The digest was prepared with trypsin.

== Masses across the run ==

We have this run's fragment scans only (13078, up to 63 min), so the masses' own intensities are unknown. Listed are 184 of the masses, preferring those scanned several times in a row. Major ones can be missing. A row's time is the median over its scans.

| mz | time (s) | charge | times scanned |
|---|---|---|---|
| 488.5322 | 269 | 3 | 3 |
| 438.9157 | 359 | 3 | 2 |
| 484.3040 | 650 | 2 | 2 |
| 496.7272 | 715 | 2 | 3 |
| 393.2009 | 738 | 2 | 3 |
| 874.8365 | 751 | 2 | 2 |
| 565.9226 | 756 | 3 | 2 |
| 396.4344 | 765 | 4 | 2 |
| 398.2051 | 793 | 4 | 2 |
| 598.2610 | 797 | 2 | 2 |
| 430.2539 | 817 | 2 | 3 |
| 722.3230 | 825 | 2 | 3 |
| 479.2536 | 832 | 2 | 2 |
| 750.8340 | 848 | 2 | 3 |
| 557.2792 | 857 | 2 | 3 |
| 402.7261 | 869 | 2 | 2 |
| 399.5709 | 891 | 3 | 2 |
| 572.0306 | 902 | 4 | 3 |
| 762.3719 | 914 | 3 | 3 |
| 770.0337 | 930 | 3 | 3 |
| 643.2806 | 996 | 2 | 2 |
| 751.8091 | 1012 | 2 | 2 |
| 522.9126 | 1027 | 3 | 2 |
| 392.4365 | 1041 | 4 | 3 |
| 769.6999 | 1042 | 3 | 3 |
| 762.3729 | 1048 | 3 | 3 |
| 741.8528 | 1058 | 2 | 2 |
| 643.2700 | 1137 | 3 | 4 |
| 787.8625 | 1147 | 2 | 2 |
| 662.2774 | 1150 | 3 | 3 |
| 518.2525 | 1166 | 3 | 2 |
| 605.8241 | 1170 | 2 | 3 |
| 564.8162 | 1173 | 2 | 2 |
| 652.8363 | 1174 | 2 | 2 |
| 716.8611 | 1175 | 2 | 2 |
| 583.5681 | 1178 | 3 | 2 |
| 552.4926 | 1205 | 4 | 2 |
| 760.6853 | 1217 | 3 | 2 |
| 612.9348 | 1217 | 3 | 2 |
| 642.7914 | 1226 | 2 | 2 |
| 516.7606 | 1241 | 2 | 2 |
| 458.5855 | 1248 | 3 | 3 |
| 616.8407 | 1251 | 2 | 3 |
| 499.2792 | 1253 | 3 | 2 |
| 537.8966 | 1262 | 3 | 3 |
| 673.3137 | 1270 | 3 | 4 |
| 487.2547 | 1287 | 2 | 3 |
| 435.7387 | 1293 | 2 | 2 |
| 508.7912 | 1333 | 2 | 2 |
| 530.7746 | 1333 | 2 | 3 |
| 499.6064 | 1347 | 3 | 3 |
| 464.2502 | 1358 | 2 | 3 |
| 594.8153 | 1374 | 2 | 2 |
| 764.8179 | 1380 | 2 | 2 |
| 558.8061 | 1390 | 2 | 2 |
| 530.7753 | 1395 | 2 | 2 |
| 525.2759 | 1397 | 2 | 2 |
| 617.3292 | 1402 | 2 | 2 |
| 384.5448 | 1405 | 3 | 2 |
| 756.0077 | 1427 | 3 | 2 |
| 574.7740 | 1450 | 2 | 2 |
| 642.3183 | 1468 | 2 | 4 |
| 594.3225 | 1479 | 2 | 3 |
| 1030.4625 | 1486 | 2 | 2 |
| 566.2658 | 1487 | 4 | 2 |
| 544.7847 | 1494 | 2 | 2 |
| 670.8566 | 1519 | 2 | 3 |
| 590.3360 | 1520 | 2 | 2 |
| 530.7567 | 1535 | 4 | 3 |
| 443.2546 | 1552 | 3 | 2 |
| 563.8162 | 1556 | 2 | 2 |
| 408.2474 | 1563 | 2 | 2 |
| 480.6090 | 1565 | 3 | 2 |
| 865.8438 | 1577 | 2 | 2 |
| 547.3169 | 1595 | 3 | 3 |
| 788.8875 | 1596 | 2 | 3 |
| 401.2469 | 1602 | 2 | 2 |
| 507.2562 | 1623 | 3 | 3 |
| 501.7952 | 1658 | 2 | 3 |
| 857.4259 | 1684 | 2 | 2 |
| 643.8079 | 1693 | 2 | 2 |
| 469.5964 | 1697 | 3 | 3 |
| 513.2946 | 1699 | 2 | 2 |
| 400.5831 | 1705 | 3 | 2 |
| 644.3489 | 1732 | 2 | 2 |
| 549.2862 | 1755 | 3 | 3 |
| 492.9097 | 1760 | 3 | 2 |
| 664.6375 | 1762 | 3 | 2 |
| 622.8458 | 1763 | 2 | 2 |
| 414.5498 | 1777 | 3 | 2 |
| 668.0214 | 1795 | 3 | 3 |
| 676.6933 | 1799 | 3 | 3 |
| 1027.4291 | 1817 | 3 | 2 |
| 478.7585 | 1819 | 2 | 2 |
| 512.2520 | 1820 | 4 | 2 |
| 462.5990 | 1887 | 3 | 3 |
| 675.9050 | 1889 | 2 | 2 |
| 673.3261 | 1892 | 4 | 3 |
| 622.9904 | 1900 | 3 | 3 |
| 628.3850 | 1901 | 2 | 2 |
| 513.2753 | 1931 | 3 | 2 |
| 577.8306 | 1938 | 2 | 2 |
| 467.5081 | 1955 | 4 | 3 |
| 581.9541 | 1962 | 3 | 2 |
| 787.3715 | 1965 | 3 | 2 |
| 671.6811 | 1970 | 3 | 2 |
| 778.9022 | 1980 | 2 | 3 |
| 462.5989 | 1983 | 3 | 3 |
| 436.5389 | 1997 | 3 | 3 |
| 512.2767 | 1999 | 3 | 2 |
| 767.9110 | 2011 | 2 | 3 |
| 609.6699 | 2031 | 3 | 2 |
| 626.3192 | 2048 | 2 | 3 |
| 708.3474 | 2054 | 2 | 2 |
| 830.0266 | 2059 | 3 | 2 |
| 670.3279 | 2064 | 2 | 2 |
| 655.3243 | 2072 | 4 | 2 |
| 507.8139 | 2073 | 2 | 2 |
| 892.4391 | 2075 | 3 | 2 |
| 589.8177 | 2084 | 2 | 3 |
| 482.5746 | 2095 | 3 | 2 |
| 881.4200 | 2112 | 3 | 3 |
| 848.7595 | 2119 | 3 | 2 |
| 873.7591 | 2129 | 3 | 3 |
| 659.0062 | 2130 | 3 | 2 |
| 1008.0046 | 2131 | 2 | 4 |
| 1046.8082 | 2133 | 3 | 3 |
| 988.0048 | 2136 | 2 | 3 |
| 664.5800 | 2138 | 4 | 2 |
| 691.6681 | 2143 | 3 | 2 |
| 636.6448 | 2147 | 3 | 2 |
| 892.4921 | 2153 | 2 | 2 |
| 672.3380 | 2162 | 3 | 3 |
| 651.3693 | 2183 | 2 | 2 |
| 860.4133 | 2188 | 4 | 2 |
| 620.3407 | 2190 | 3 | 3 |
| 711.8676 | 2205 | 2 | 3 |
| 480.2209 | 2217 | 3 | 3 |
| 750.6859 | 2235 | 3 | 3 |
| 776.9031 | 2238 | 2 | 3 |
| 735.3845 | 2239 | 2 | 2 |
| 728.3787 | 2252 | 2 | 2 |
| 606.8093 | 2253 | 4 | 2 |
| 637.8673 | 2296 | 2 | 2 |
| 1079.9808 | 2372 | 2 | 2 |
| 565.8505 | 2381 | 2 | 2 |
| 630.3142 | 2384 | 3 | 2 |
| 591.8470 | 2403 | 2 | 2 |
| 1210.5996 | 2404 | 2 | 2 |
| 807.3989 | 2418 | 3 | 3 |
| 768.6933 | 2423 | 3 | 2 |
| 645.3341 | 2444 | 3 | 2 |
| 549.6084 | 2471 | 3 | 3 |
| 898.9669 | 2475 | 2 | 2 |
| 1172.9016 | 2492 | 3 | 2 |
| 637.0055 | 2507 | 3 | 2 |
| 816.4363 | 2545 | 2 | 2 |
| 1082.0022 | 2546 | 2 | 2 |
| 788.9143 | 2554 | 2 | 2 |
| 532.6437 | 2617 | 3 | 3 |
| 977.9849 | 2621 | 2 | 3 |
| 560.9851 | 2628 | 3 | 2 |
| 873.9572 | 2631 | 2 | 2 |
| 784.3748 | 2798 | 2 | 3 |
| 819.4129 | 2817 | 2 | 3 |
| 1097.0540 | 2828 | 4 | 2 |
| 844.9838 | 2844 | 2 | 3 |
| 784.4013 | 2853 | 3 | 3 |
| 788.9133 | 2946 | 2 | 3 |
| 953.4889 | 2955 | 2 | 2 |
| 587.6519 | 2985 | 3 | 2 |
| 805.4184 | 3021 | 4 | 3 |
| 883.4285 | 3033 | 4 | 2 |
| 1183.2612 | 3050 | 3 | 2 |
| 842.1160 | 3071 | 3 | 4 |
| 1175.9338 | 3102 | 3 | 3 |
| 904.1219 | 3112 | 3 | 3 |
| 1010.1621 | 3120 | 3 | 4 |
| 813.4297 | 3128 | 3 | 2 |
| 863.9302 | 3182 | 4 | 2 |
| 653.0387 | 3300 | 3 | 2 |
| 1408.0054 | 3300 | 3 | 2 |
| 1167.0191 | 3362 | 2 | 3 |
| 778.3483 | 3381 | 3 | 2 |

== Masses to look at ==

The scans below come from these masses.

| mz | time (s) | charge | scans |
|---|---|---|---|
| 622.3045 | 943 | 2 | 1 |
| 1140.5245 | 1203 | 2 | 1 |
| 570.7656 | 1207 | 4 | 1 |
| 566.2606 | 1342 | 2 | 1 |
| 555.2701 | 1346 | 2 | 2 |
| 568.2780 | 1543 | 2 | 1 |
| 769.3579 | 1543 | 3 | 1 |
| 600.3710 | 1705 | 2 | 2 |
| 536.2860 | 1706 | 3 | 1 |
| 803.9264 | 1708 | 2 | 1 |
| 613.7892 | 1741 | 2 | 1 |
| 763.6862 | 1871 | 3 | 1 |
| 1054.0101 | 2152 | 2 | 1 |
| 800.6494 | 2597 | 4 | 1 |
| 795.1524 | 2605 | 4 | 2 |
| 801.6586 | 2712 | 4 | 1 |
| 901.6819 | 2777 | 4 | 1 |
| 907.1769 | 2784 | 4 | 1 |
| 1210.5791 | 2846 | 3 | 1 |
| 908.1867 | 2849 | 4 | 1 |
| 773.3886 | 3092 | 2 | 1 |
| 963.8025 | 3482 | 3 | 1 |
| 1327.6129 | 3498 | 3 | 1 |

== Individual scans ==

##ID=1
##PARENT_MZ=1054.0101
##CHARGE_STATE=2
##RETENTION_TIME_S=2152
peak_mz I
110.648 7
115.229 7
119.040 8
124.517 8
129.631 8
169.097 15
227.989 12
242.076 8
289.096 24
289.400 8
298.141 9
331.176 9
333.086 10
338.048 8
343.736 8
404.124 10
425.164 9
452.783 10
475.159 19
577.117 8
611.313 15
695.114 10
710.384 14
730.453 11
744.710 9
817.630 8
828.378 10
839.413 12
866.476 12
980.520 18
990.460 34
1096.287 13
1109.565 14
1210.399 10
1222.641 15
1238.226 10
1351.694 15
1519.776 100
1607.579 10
Potential peptides:
- IADC[+57.0215]GAPAELENGVVTFSTR, strong
Fragment annotation: C[+57.0215]GA internal 289.096, PAE internal 298.141, DC[+57.0215]G internal 333.086, ADC[+57.0215]G internal 404.124, y5 611.313, y6 710.384, y8 866.476, y9 980.520, y10 1109.565, y11 1222.641, y12 1351.694, y14 1519.776

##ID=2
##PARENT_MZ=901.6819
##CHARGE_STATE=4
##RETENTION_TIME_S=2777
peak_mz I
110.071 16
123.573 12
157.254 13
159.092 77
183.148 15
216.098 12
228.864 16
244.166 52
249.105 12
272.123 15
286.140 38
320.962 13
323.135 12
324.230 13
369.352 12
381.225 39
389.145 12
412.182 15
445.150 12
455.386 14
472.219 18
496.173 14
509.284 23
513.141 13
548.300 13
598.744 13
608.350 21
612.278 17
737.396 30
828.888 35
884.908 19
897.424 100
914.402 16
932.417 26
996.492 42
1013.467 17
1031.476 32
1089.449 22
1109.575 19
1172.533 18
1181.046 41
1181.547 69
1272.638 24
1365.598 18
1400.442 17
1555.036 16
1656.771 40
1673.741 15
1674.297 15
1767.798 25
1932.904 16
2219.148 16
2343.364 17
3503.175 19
Potential peptides:
- DGLWSASSQVVLPSSSAFQGPDDYLVC[+57.0215]EVQHPK, strong
Fragment annotation: immonium H 110.071, immonium W 159.092, SQ internal 216.098, y2 244.166, PSS internal 272.123, b3 286.140, y3 381.225, b4 472.219, y4 509.284, y5 608.350, b6-H2O 612.278, y6 737.396, y14²⁺ 828.888, y7 897.424, b9-H2O 914.402, b9 932.417, y8 996.492, b10-H2O 1013.467, b10 1031.476, y9 1109.575, y21-NH3²⁺ 1172.533, y21²⁺ 1181.046, y21²⁺ 13C 1181.547, y10 1272.638, y14 1656.771, y15-NH3 1767.798

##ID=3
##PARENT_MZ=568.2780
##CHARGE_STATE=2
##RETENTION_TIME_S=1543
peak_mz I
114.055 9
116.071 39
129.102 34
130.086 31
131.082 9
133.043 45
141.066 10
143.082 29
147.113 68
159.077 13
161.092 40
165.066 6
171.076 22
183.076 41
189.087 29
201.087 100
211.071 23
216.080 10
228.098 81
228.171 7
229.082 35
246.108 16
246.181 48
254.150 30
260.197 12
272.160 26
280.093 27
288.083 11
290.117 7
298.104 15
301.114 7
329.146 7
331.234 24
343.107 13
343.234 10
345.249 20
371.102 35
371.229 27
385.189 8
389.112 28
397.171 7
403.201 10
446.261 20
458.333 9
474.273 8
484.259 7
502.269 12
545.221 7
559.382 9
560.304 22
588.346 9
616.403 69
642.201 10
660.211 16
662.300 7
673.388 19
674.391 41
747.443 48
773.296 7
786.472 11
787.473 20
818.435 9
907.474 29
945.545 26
Potential peptides:
- [+26.0157]-DSC[+57.0215]MGTLVVK, strong
Fragment annotation: a1 114.055, y1-H2O 129.102, y1-NH3 130.086, immonium C(cam) 133.043, y1 147.113, a2 201.087, b2-H2O 211.071, y2-H2O 228.171, b2 229.082, y2 246.181, GTL-H2O internal 254.150, GTL internal 272.160, MGT internal 290.117, y3 345.249, b3-H2O 371.102, GTLV internal 371.229, b3 389.112, MGTL internal 403.201, y4 458.333, y5 559.382, y6 616.403, b6-H2O 660.211, y7 747.443, b7-H2O 773.296, y8 907.474

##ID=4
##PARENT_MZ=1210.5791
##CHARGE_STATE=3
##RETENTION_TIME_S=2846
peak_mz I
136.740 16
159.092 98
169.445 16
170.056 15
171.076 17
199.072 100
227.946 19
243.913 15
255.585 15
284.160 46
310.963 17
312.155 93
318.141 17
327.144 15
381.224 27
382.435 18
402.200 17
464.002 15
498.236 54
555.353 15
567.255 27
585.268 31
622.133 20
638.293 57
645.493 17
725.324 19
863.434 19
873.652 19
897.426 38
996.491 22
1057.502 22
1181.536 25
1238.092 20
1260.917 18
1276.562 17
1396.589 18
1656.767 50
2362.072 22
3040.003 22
Potential peptides:
- [+26.0157]-DGLWSASSQVVLPSSSAFQGPDDYLVC[+57.0215]EVQHPK, weak
Fragment annotation: immonium W 159.092, a2 171.076, b2 199.072, a3 284.160, b3 312.155, y3 381.224, SSQV internal 402.200, b4 498.236, b5-H2O 567.255, b5 585.268, b6-H2O 638.293, b7-H2O 725.324, y7 897.426, y8 996.491, b10 1057.502, y14 1656.767

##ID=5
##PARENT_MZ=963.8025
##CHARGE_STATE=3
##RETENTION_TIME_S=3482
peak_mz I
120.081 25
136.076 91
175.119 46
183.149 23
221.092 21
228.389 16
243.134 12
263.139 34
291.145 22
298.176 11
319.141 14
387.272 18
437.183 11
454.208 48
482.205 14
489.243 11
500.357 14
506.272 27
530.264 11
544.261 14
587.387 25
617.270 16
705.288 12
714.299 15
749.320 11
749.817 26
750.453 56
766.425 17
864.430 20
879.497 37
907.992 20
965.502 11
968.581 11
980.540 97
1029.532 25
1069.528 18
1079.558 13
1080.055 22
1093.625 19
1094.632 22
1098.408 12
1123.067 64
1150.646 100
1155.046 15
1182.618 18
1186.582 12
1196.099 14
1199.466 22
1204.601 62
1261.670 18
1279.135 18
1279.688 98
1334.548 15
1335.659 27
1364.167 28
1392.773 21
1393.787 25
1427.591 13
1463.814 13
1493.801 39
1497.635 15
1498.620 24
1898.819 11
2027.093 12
Potential peptides:
- YGGGFYSTQDTINAIEGLTEYSLLVR with a sodium ion in place of a proton (+21.982 Da) (unlocalised), strong
Fragment annotation: immonium F 120.081, immonium Y 136.076, y1 175.119, b2 221.092, IE internal 243.134, GGGF internal 319.141, y3 387.272, a5 454.208, b5 482.205, y4 500.357, y5 587.387, b7-H2O 714.299, y6 750.453, y7 879.497, y8 980.540, y19²⁺ 1079.558, y19²⁺ 13C 1080.055, y9 1093.625, y9 13C 1094.632, b10 1098.408, y20²⁺ 1123.067, y10 1150.646, y21-NH3²⁺ 1196.099, b11 1199.466, y21²⁺ 1204.601, y11-H2O 1261.670, y11 1279.688, y12 1392.773, y12 13C 1393.787, y13 1463.814, b14 1497.635

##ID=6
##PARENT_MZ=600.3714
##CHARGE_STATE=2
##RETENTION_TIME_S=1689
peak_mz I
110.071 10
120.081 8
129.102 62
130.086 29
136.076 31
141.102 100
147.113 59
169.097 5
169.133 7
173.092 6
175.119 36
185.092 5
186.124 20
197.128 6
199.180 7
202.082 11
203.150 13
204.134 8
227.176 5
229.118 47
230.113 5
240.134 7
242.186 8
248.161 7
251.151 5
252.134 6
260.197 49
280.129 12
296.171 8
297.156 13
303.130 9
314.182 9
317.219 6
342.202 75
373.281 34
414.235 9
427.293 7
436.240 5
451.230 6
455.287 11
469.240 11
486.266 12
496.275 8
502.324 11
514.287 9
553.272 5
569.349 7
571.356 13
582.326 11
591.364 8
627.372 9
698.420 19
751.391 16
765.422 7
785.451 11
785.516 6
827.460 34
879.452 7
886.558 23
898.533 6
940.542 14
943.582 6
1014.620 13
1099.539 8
Potential peptides:
- QKSIQIELLK, moderate
Fragment annotation: y1-H2O 129.102, y1-NH3 130.086, y1 147.113, b2-NH3 240.134, y2-H2O 242.186, y2 260.197, y3 373.281, b7²⁺ 414.235, y4 502.324, prec-H2O²⁺ 591.364, b6 698.420, b7 827.460, b8 940.542, y8 943.582

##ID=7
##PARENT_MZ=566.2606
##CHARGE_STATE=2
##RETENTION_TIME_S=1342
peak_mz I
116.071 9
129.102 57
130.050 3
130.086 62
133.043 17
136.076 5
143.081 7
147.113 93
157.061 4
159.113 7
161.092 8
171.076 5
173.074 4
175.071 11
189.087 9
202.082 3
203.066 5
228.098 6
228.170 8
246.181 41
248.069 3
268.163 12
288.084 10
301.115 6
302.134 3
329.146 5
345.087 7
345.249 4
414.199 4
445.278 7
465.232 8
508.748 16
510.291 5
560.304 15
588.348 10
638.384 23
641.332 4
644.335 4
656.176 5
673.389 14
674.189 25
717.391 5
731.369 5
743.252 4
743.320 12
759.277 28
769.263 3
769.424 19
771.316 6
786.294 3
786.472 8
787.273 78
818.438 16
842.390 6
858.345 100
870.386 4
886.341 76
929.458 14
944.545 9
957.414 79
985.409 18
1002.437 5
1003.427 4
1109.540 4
Potential peptides: not identified

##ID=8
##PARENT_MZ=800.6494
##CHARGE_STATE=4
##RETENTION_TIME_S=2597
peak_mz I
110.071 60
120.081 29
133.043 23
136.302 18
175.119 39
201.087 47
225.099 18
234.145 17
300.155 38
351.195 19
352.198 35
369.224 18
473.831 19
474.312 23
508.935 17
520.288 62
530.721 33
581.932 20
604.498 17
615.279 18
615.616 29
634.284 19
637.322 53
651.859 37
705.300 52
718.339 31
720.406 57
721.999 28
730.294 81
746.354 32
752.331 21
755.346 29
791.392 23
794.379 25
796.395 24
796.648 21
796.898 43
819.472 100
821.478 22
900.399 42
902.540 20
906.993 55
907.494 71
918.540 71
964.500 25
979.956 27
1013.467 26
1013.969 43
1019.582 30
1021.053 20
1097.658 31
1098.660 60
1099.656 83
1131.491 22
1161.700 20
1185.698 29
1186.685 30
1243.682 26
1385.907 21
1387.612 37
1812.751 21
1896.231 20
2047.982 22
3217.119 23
Potential peptides:
- SC[+57.0215]RPNDVAC[+57.0215]VLDPVHTISHTVVSLPTFR with a sodium ion in place of a proton (+21.982 Da); the site is not settled, strong
Fragment annotation: immonium H 110.071, immonium F 120.081, immonium C(cam) 133.043, y1 175.119, SH internal 225.099, HTI internal 352.198, y4 520.288, b9²⁺ 530.721, b16³⁺ 615.279, b16³⁺ 13C 615.616, b12²⁺ 705.300, y6 720.406, b6 730.294, b21³⁺ 794.379, prec-NH3⁴⁺ 796.395, prec-NH3⁴⁺ 13C 796.648, prec-NH3⁴⁺ 13C2 796.898, y7 819.472, b8 900.399, y8 918.540, y17²⁺ 964.500, b18-H2O²⁺ 1013.467, b18-NH3²⁺ 1013.969, y9 1019.582, y18²⁺ 1021.053, y11 1243.682

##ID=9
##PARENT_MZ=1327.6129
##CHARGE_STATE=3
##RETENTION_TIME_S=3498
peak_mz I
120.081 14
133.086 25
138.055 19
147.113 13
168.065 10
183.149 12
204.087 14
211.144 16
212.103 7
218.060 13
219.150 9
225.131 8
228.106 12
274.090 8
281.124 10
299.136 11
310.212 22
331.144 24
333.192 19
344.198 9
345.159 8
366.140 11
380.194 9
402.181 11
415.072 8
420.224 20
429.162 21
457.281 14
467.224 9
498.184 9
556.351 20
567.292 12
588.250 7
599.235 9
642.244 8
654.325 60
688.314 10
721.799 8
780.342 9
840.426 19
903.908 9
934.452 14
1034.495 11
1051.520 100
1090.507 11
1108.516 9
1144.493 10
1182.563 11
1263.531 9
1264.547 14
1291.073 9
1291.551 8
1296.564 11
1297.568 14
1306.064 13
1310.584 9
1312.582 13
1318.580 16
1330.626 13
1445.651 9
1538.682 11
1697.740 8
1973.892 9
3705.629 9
Potential peptides:
- VFPLVSC[+57.0215]MSSPSDESTVALGC[+57.0215]LAQDFMPNSVSFSWK, strong
Fragment annotation: immonium F 120.081, y1 147.113, PL-CO internal 183.149, PL internal 211.144, PN internal 212.103, GC[+57.0215] internal 218.060, a2 219.150, PNS-H2O internal 281.124, PNS internal 299.136, PLV internal 310.212, LGC[+57.0215] internal 331.144, y2 333.192, b3 344.198, C[+57.0215]LA internal 345.159, ALGC[+57.0215] internal 402.181, y3 420.224, PSDE internal 429.162, b4 457.281, b5 556.351, y4 567.292, y5 654.325, PLVSC[+57.0215]M internal 688.314, y7 840.426, b8 934.452, y9-NH3 1034.495, y9 1051.520, b10-H2O 1090.507, b10 1108.516, y10 1182.563, y17 1973.892

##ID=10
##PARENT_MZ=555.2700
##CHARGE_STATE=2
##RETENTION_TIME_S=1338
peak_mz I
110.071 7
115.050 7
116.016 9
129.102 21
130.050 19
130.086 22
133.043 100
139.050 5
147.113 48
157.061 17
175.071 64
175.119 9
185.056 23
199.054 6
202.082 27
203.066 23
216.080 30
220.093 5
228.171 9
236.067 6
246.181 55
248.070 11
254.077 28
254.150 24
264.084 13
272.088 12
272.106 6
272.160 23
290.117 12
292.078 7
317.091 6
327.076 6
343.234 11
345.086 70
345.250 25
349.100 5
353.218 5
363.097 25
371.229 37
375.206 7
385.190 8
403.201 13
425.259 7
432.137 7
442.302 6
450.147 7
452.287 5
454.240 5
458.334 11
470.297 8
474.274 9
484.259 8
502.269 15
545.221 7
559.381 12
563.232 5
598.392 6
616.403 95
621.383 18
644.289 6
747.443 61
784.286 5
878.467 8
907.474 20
Compared with scan 3, the neutral mass is about 26.02 Da lighter. Shared peaks include that scan's y1, y2, y3, y4, y5, y6, y7 and y8. Shifted by that mass: scan 3's b2 to 203.066, b3 to 363.097.
Potential peptides:
- DSC[+57.0215]MGTLVVK, very strong
Fragment annotation: y1-H2O 129.102, y1-NH3 130.086, immonium C(cam) 133.043, y1 147.113, a2 175.071, b2-H2O 185.056, b2 203.066, y2-H2O 228.171, y2 246.181, SC[+57.0215] internal 248.070, GTL-H2O internal 254.150, C[+57.0215]M-CO internal 264.084, MGT-H2O internal 272.106, GTL internal 272.160, MGT internal 290.117, C[+57.0215]M internal 292.078, b3-H2O 345.086, y3 345.250, C[+57.0215]MG internal 349.100, b3 363.097, GTLV internal 371.229, MGTL internal 403.201, C[+57.0215]MGT internal 450.147, y8²⁺ 454.240, y4 458.334, y5 559.381, y6-H2O 598.392, y6 616.403, y7 747.443, y8 907.474
Probably mixed in: DDGPFHDPC[+57.0215]PVIHR [z=3] - y1 175.119, y3 425.259, y5 621.383, b7 784.286, y7 878.467

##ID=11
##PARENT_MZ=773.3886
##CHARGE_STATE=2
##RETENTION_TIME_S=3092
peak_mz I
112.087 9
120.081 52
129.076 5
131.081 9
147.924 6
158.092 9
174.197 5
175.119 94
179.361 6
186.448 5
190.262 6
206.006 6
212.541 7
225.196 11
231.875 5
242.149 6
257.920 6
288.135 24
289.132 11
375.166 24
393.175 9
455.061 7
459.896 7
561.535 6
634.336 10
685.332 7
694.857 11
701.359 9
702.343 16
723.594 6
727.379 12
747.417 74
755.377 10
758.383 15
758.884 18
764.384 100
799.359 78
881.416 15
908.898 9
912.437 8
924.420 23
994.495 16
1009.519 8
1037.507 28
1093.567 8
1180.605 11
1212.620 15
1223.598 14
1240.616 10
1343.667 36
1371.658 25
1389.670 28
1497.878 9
Potential peptides:
- ASFSVLGDILGSAMR, carrying a sodium ion in place of a proton (+21.982 Da) at an undetermined site, weak
Fragment annotation: immonium R-NH3 112.087, immonium F 120.081, a2 131.081, y1-NH3 158.092, y1 175.119, b3-H2O 288.135, y2-NH3 289.132, b4-H2O 375.166, b4 393.175, y6 634.336, y7 747.417, prec-H2O²⁺ 764.384, b8 799.359, b9 912.437, y9-NH3 924.420, y10-NH3 1037.507, a13 1212.620, y12-NH3 1223.598, b13 1240.616, a14 1343.667, b14 1371.658

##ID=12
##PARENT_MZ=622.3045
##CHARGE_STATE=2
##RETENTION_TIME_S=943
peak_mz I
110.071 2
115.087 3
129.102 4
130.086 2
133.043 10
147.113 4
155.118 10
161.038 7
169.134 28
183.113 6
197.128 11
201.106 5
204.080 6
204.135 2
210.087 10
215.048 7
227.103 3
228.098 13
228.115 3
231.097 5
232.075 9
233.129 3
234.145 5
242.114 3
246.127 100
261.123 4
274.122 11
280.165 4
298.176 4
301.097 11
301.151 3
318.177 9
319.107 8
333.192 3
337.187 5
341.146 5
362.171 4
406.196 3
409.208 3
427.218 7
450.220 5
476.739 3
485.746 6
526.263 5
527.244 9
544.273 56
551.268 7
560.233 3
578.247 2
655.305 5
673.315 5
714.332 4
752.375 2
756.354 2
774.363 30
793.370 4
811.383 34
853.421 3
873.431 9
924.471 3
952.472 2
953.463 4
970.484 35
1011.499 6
Potential peptides:
- C[+57.0215]LPVTEPENGK, very strong
Fragment annotation: y1-H2O 129.102, y1-NH3 130.086, a1 133.043, y1 147.113, PV-CO internal 169.134, PV internal 197.128, y2 204.135, EP internal 227.103, TE internal 231.097, a2 246.127, b2 274.122, PVT-H2O internal 280.165, PVT internal 298.176, y3-NH3 301.151, y3 318.177, PEN internal 341.146, PVTE internal 427.218, y9-H2O²⁺ 476.739, y9²⁺ 485.746, y5-H2O 526.263, y5-NH3 527.244, y5 544.273, y6-H2O 655.305, y6 673.315, y7-H2O 756.354, y7 774.363, y8 873.431, y9-H2O 952.472, y9-NH3 953.463, y9 970.484
Probably mixed in: AC[+57.0215]SLPYTSESK [z=2] - b2 232.075, y2 234.145, b3 319.107, y4 450.220, y5 551.268, y6 714.332, y7 811.383, y8 924.471, y9 1011.499

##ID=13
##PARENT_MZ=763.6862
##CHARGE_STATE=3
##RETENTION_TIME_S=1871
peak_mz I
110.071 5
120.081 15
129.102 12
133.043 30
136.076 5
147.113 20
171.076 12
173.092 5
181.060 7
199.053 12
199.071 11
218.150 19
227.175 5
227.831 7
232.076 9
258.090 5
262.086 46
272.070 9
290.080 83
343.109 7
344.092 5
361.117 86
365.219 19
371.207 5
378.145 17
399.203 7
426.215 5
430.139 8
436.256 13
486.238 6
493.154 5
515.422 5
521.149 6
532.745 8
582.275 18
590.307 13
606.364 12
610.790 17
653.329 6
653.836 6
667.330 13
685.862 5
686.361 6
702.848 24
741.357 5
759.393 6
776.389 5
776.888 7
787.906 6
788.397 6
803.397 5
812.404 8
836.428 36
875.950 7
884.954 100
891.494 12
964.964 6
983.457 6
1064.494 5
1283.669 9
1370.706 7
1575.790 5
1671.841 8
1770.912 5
Potential peptides:
- C[+57.0215]EAC[+57.0215]PPGFSGPTHEGVGLAFAK, very strong
Fragment annotation: immonium H 110.071, immonium F 120.081, y1-H2O 129.102, a1 133.043, y1 147.113, y2 218.150, AC[+57.0215] internal 232.076, C[+57.0215]P internal 258.090, a2 262.086, b2-H2O 272.070, b2 290.080, b3-H2O 343.109, b3 361.117, y3 365.219, PPGF internal 399.203, y4 436.256, PPGFS internal 486.238, a4 493.154, b4 521.149, y6 606.364, y20³⁺ 667.330, y14²⁺ 685.862, y14²⁺ 13C 686.361, y15²⁺ 759.393, y16²⁺ 787.906, y17²⁺ 836.428, y18-H2O²⁺ 875.950, y18²⁺ 884.954, y9 891.494, y19²⁺ 964.964, y13 1283.669, y14 1370.706, y17 1671.841

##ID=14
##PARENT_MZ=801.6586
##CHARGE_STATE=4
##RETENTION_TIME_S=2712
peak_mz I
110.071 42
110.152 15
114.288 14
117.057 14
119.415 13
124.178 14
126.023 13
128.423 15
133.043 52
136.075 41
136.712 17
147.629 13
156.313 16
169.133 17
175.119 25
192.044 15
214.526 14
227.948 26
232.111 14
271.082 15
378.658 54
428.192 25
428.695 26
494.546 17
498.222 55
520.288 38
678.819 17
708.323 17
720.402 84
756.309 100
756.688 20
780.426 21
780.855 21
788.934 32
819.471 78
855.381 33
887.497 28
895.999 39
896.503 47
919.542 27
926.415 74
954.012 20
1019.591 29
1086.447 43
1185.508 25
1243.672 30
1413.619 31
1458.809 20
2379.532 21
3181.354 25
Potential peptides:
- [+26.0157]-SC[+57.0215]RPNDVAC[+57.0215]VLDPVHTISHTVVSLPTFR, very weak
Fragment annotation: immonium H 110.071, immonium C(cam) 133.043, y1 175.119, b6²⁺ 378.658, b7²⁺ 428.192, b7²⁺ 13C 428.695, y4 520.288, y6 720.402, b6 756.309, y14-H2O²⁺ 788.934, y7 819.471, b7 855.381, y16²⁺ 895.999, y16²⁺ 13C 896.503, b8 926.415, y9 1019.591, b9 1086.447, b10 1185.508, y11 1243.672, b12 1413.619

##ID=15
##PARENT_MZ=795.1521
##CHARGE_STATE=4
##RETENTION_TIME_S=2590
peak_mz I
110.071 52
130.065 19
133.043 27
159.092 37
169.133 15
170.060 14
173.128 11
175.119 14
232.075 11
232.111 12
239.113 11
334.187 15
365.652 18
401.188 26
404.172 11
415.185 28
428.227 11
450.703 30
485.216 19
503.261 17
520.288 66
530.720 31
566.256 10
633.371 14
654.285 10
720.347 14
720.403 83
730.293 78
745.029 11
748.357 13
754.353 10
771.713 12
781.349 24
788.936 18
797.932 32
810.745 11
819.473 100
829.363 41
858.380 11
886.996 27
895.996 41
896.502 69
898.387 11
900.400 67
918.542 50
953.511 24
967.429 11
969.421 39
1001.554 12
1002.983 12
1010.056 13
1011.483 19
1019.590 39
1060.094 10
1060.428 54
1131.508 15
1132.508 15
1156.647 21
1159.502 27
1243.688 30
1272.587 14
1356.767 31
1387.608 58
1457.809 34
Against scan 8, the neutral mass is about 21.99 Da lighter. Recurring here: scan 8's b9²⁺, y1, y4, y6, y7, y8, y9 and y11. Shifted by that mass, divided by the ion's charge: scan 8's y17²⁺ to 953.511, y18²⁺ to 1010.056.
Potential peptides:
- SC[+57.0215]RPNDVAC[+57.0215]VLDPVHTISHTVVSLPTFR, very strong
Fragment annotation: immonium H 110.071, immonium C(cam) 133.043, y1 175.119, AC[+57.0215] internal 232.075, HT internal 239.113, PVH internal 334.187, b6²⁺ 365.652, b3 404.172, b7²⁺ 415.185, b8²⁺ 450.703, y4-NH3 503.261, y4 520.288, b9²⁺ 530.720, y5 633.371, b19³⁺ 720.347, y6 720.403, b6 730.293, y14-H2O²⁺ 788.936, y14²⁺ 797.932, y7 819.473, b7 829.363, y16-H2O²⁺ 886.996, y16²⁺ 895.996, y16²⁺ 13C 896.502, b8 900.400, y8 918.542, y17²⁺ 953.511, y18-NH3²⁺ 1001.554, y18²⁺ 1010.056, b18²⁺ 1011.483, y9 1019.590, b9 1060.428, a10 1131.508, a10 13C 1132.508, y10 1156.647, b10 1159.502, y11 1243.688, b11 1272.587, y12 1356.767, b12 1387.608, y13 1457.809

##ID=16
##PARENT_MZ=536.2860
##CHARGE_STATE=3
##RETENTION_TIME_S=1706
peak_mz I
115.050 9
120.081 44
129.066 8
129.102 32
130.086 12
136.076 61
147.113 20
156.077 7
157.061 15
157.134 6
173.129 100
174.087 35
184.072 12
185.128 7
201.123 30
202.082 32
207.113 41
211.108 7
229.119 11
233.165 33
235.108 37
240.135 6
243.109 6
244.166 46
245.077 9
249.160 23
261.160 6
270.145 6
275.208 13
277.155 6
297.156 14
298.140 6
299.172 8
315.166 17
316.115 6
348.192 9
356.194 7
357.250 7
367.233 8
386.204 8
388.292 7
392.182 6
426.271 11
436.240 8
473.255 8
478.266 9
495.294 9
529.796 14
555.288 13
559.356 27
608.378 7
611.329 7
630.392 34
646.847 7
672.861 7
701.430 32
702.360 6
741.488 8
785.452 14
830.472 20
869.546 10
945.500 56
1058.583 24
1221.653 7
Potential peptides:
- NSIAYLDEAAGNLKK, very strong
Fragment annotation: AG internal 129.066, y1-H2O 129.102, y1-NH3 130.086, immonium Y 136.076, y1 147.113, IA-CO internal 157.134, SI-CO internal 173.129, a2 174.087, b2-H2O 184.072, IA internal 185.128, SI internal 201.123, b2 202.082, AY-CO internal 207.113, LD internal 229.119, AY internal 235.108, AGN internal 243.109, DE internal 245.077, YL-CO internal 249.160, y2 275.208, YL internal 277.155, b3-H2O 297.156, b3-NH3 298.140, b3 315.166, DEA internal 316.115, IAY internal 348.192, AGNL internal 356.194, b4 386.204, y3 388.292, YLD internal 392.182, y9²⁺ 473.255, y10²⁺ 529.796, y5 559.356, y11²⁺ 611.329, y6 630.392, y12²⁺ 646.847, y7 701.430, y8 830.472, y9 945.500, y10 1058.583, y11 1221.653

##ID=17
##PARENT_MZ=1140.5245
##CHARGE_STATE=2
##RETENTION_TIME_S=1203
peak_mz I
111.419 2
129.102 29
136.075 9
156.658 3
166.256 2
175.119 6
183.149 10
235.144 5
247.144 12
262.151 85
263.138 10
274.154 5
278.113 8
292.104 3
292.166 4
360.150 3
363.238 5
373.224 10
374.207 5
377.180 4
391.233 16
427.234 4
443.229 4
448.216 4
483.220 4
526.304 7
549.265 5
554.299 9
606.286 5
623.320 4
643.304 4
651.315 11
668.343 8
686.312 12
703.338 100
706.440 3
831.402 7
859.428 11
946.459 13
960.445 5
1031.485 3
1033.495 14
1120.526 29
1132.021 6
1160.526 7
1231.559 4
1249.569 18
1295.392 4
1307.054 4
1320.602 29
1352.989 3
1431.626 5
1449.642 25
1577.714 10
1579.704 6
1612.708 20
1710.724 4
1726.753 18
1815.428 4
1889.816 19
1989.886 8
Potential peptides:
- KYVYNYEAESSSGVPGTADSR, very strong
Fragment annotation: immonium Y 136.075, y1 175.119, YV-CO internal 235.144, y2 262.151, YV internal 263.138, b2-H2O 274.154, YN internal 278.113, b2 292.166, y3-NH3 360.150, a3 363.238, b3-H2O 373.224, b3-NH3 374.207, y3 377.180, b3 391.233, y4 448.216, a4 526.304, y5 549.265, b4 554.299, y6 606.286, b5-NH3 651.315, b5 668.343, y7-NH3 686.312, y7 703.338, b6 831.402, y9 859.428, y10 946.459, b7 960.445, b8 1031.485, y11 1033.495, y12 1120.526, prec-NH3²⁺ 1132.021, b9 1160.526, y13-H2O 1231.559, y13 1249.569, y14 1320.602, y15-H2O 1431.626, y15 1449.642, b14 1577.714, y16 1612.708, y17 1726.753, y18 1889.816

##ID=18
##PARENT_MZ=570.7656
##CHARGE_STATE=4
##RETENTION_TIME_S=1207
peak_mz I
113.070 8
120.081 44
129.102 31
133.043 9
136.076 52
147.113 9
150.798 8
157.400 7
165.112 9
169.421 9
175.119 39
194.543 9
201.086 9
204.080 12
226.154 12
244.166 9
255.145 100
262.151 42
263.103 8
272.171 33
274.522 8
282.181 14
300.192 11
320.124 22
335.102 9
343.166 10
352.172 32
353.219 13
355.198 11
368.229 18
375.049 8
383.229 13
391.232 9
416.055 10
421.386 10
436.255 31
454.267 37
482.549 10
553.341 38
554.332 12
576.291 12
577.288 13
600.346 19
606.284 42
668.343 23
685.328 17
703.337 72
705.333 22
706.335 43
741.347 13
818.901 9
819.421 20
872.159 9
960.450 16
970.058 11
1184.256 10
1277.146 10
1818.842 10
Same neutral mass as scan 17, at another charge and at about the same time. The peaks in common include that scan's b3, b5, b7, y1, y2, y6 and y7.
Potential peptides:
- KYVYNYEAESSSGVPGTADSR, strong
Fragment annotation: immonium Y 136.076, y1 175.119, y2 262.151, y7-H2O²⁺ 343.166, y7²⁺ 352.172, VPGT internal 355.198, b3 391.232, y6 606.284, b5 668.343, y7-H2O 685.328, y7 703.337, b7 960.450

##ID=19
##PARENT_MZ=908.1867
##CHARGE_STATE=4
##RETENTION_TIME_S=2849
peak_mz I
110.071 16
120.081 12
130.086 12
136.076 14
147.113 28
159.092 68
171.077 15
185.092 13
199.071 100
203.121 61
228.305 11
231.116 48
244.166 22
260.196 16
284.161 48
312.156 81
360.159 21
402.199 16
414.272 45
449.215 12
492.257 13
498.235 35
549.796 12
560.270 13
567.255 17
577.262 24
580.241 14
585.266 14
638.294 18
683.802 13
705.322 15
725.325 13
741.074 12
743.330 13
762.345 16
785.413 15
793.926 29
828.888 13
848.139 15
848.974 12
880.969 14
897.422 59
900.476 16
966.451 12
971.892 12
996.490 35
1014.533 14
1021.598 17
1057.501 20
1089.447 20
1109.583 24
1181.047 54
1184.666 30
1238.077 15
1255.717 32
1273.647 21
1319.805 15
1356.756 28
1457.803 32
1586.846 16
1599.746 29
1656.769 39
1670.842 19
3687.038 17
Potential peptides:
- [+26.0157]-DGLWSASSQVVLPSSSAFQGPDDYLVC[+57.0215]EVQHPK, weak
Fragment annotation: immonium H 110.071, immonium F 120.081, y1-NH3 130.086, immonium Y 136.076, y1 147.113, immonium W 159.092, a2 171.077, PS internal 185.092, b2 199.071, y2 244.166, a3 284.161, b3 312.156, SSQV internal 402.199, y7²⁺ 449.215, y4-NH3 492.257, b4 498.235, b5-H2O 567.255, PSSSAF internal 577.262, b5 585.266, b6-H2O 638.294, b7-H2O 725.325, b7 743.330, y14²⁺ 828.888, y7 897.422, y16²⁺ 966.451, y8 996.490, b10 1057.501, y9 1109.583, y21²⁺ 1181.047, y13 1599.746, y14 1656.769

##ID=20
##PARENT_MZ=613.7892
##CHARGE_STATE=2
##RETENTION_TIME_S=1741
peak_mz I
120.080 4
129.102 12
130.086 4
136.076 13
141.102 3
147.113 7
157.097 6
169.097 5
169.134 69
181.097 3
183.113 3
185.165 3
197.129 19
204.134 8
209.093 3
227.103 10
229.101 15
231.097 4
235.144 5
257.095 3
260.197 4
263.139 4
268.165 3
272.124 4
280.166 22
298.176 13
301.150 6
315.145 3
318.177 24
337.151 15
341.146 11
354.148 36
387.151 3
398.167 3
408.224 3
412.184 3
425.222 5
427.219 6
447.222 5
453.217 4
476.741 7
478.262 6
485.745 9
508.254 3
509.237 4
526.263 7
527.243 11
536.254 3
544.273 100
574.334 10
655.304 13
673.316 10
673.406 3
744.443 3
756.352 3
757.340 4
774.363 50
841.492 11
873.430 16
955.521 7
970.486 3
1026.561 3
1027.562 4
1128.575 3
Compared with scan 12, this peptide measures about 17.03 Da lighter. Recurring here: that scan's y2, y3, y5, y6, y7, y8, y9 and y9²⁺. Moved by the same mass: that scan's b2 to 257.095.
Potential peptides:
- C[+39.9949]LPVTEPENGK, moderate
Fragment annotation: y1-H2O 129.102, y1-NH3 130.086, y1 147.113, PV-CO internal 169.134, PV internal 197.129, y2 204.134, EP-H2O internal 209.093, EP internal 227.103, a2 229.101, TE internal 231.097, b2 257.095, PVT-H2O internal 280.166, PVT internal 298.176, y3-NH3 301.150, y3 318.177, PEN internal 341.146, b3 354.148, PENG internal 398.167, a4 425.222, PVTE internal 427.219, y4 447.222, b4 453.217, y9-H2O²⁺ 476.741, y9²⁺ 485.745, y5-H2O 526.263, y5-NH3 527.243, b5-H2O 536.254, y5 544.273, y6-H2O 655.304, y6 673.316, y7-H2O 756.352, y7-NH3 757.340, y7 774.363, y8 873.430, y9 970.486

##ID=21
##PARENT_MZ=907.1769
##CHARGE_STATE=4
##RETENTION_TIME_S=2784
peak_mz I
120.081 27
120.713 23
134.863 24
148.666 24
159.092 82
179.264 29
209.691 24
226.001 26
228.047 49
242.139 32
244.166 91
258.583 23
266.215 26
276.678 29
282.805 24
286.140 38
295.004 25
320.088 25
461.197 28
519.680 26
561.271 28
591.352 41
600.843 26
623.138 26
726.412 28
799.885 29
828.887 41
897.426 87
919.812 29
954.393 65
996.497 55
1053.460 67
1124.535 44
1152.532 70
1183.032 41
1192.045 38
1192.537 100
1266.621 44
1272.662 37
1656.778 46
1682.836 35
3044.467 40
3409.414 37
Potential peptides:
- DGLWSASSQVVLPSSSAFQGPDDYLVC[+57.0215]EVQHPK and a sodium ion in place of a proton (+21.982 Da), position not fixed by the fragments, weak
Fragment annotation: immonium F 120.081, immonium W 159.092, y2 244.166, y14²⁺ 828.887, y7 897.426, b9 954.393, y8 996.497, b10 1053.460, a11 1124.535, b11 1152.532, y14 1656.778

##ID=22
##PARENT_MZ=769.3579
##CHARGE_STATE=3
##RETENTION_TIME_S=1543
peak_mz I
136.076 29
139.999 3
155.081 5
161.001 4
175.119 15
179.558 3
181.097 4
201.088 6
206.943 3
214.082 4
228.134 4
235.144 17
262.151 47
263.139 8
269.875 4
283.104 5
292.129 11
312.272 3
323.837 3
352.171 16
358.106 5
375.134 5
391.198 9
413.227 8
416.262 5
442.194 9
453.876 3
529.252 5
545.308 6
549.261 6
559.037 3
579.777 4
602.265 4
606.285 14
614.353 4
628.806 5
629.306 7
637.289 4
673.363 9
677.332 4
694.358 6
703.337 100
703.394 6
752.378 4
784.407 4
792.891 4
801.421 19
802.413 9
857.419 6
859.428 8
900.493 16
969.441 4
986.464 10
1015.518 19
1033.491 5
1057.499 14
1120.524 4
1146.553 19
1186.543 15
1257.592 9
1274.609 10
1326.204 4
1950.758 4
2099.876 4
Against scan 17, the neutral mass is about 26.02 Da heavier. Recurring here: that scan's y1, y2, y5, y6, y7, y9, y11 and y12. Shifted by that mass: that scan's b5 to 694.358, b6 to 857.419, b7 to 986.464, b8 to 1057.499, b9 to 1186.543.
Potential peptides:
- [+26.0157]-KYVYNYEAESSSGVPGTADSR, moderate
Fragment annotation: immonium Y 136.076, PG internal 155.081, y1 175.119, EA internal 201.088, YV-CO internal 235.144, y2 262.151, YV internal 263.139, y7²⁺ 352.171, PGTAD internal 442.194, b8²⁺ 529.252, y5 549.261, y6 606.285, b10²⁺ 637.289, b5-NH3 677.332, b5 694.358, y7 703.337, y8 802.413, b6 857.419, y9 859.428, b7-NH3 969.441, b7 986.464, y11 1033.491, b8 1057.499, y12 1120.524, b9 1186.543

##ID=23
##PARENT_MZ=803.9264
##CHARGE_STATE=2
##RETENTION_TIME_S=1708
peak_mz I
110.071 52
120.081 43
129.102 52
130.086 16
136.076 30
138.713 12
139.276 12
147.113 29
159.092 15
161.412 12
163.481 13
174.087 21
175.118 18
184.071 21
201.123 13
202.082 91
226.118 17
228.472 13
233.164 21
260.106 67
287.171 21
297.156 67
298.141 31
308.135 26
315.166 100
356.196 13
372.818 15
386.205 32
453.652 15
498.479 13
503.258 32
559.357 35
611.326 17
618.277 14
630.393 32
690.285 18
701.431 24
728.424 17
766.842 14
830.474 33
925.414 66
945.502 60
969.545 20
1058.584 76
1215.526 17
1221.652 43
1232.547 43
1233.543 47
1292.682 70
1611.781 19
Same neutral mass as scan 16, at another charge and at about the same time. Recurring here: scan 16's y5, y6, y7, y8, y9, y10, y11 and y11²⁺.
Potential peptides:
- NSIAYLDEAAGNLKK, very strong
Fragment annotation: y1-H2O 129.102, y1-NH3 130.086, immonium Y 136.076, y1 147.113, a2 174.087, b2-H2O 184.071, SI internal 201.123, b2 202.082, a3 287.171, b3-H2O 297.156, b3-NH3 298.141, b3 315.166, AGNL internal 356.196, b4 386.205, y5 559.357, y11²⁺ 611.326, y6 630.393, y7 701.431, y8 830.474, y9 945.502, y10 1058.584, y11 1221.652, y12 1292.682

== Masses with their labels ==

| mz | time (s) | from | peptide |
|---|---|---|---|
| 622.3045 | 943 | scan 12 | C[+57.0215]LPVTEPENGK |
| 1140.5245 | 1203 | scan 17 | KYVYNYEAESSSGVPGTADSR |
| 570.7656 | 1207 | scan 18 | KYVYNYEAESSSGVPGTADSR |
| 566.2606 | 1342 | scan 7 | no label |
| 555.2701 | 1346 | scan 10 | DSC[+57.0215]MGTLVVK |
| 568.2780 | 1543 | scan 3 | [+26.0157]-DSC[+57.0215]MGTLVVK |
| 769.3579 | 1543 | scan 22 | [+26.0157]-KYVYNYEAESSSGVPGTADSR (uncertain) |
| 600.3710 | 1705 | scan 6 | QKSIQIELLK (uncertain) |
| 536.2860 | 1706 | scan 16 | NSIAYLDEAAGNLKK |
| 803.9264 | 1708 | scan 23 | NSIAYLDEAAGNLKK |
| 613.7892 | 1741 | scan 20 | C[+39.9949]LPVTEPENGK (uncertain) |
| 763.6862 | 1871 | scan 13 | C[+57.0215]EAC[+57.0215]PPGFSGPTHEGVGLAFAK |
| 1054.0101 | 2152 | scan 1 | IADC[+57.0215]GAPAELENGVVTFSTR |
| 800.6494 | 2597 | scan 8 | SC[+57.0215]RPNDVAC[+57.0215]VLDPVHTISHTVVSLPTFR with a sodium ion in place of a proton (+21.982 Da); the site is not settled |
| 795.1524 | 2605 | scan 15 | SC[+57.0215]RPNDVAC[+57.0215]VLDPVHTISHTVVSLPTFR |
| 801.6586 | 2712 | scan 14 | [+26.0157]-SC[+57.0215]RPNDVAC[+57.0215]VLDPVHTISHTVVSLPTFR (only a guess) |
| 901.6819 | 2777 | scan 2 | DGLWSASSQVVLPSSSAFQGPDDYLVC[+57.0215]EVQHPK |
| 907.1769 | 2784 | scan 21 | DGLWSASSQVVLPSSSAFQGPDDYLVC[+57.0215]EVQHPK with a sodium ion in place of a proton (+21.982 Da); the site is not settled (only a guess) |
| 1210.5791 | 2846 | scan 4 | [+26.0157]-DGLWSASSQVVLPSSSAFQGPDDYLVC[+57.0215]EVQHPK (only a guess) |
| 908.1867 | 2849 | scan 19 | [+26.0157]-DGLWSASSQVVLPSSSAFQGPDDYLVC[+57.0215]EVQHPK (only a guess) |
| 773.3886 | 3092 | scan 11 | ASFSVLGDILGSAMR and a sodium ion in place of a proton (+21.982 Da), position not fixed by the fragments (only a guess) |
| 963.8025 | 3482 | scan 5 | YGGGFYSTQDTINAIEGLTEYSLLVR and a sodium ion in place of a proton (+21.982 Da), position not fixed by the fragments |
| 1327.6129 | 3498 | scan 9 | VFPLVSC[+57.0215]MSSPSDESTVALGC[+57.0215]LAQDFMPNSVSFSWK |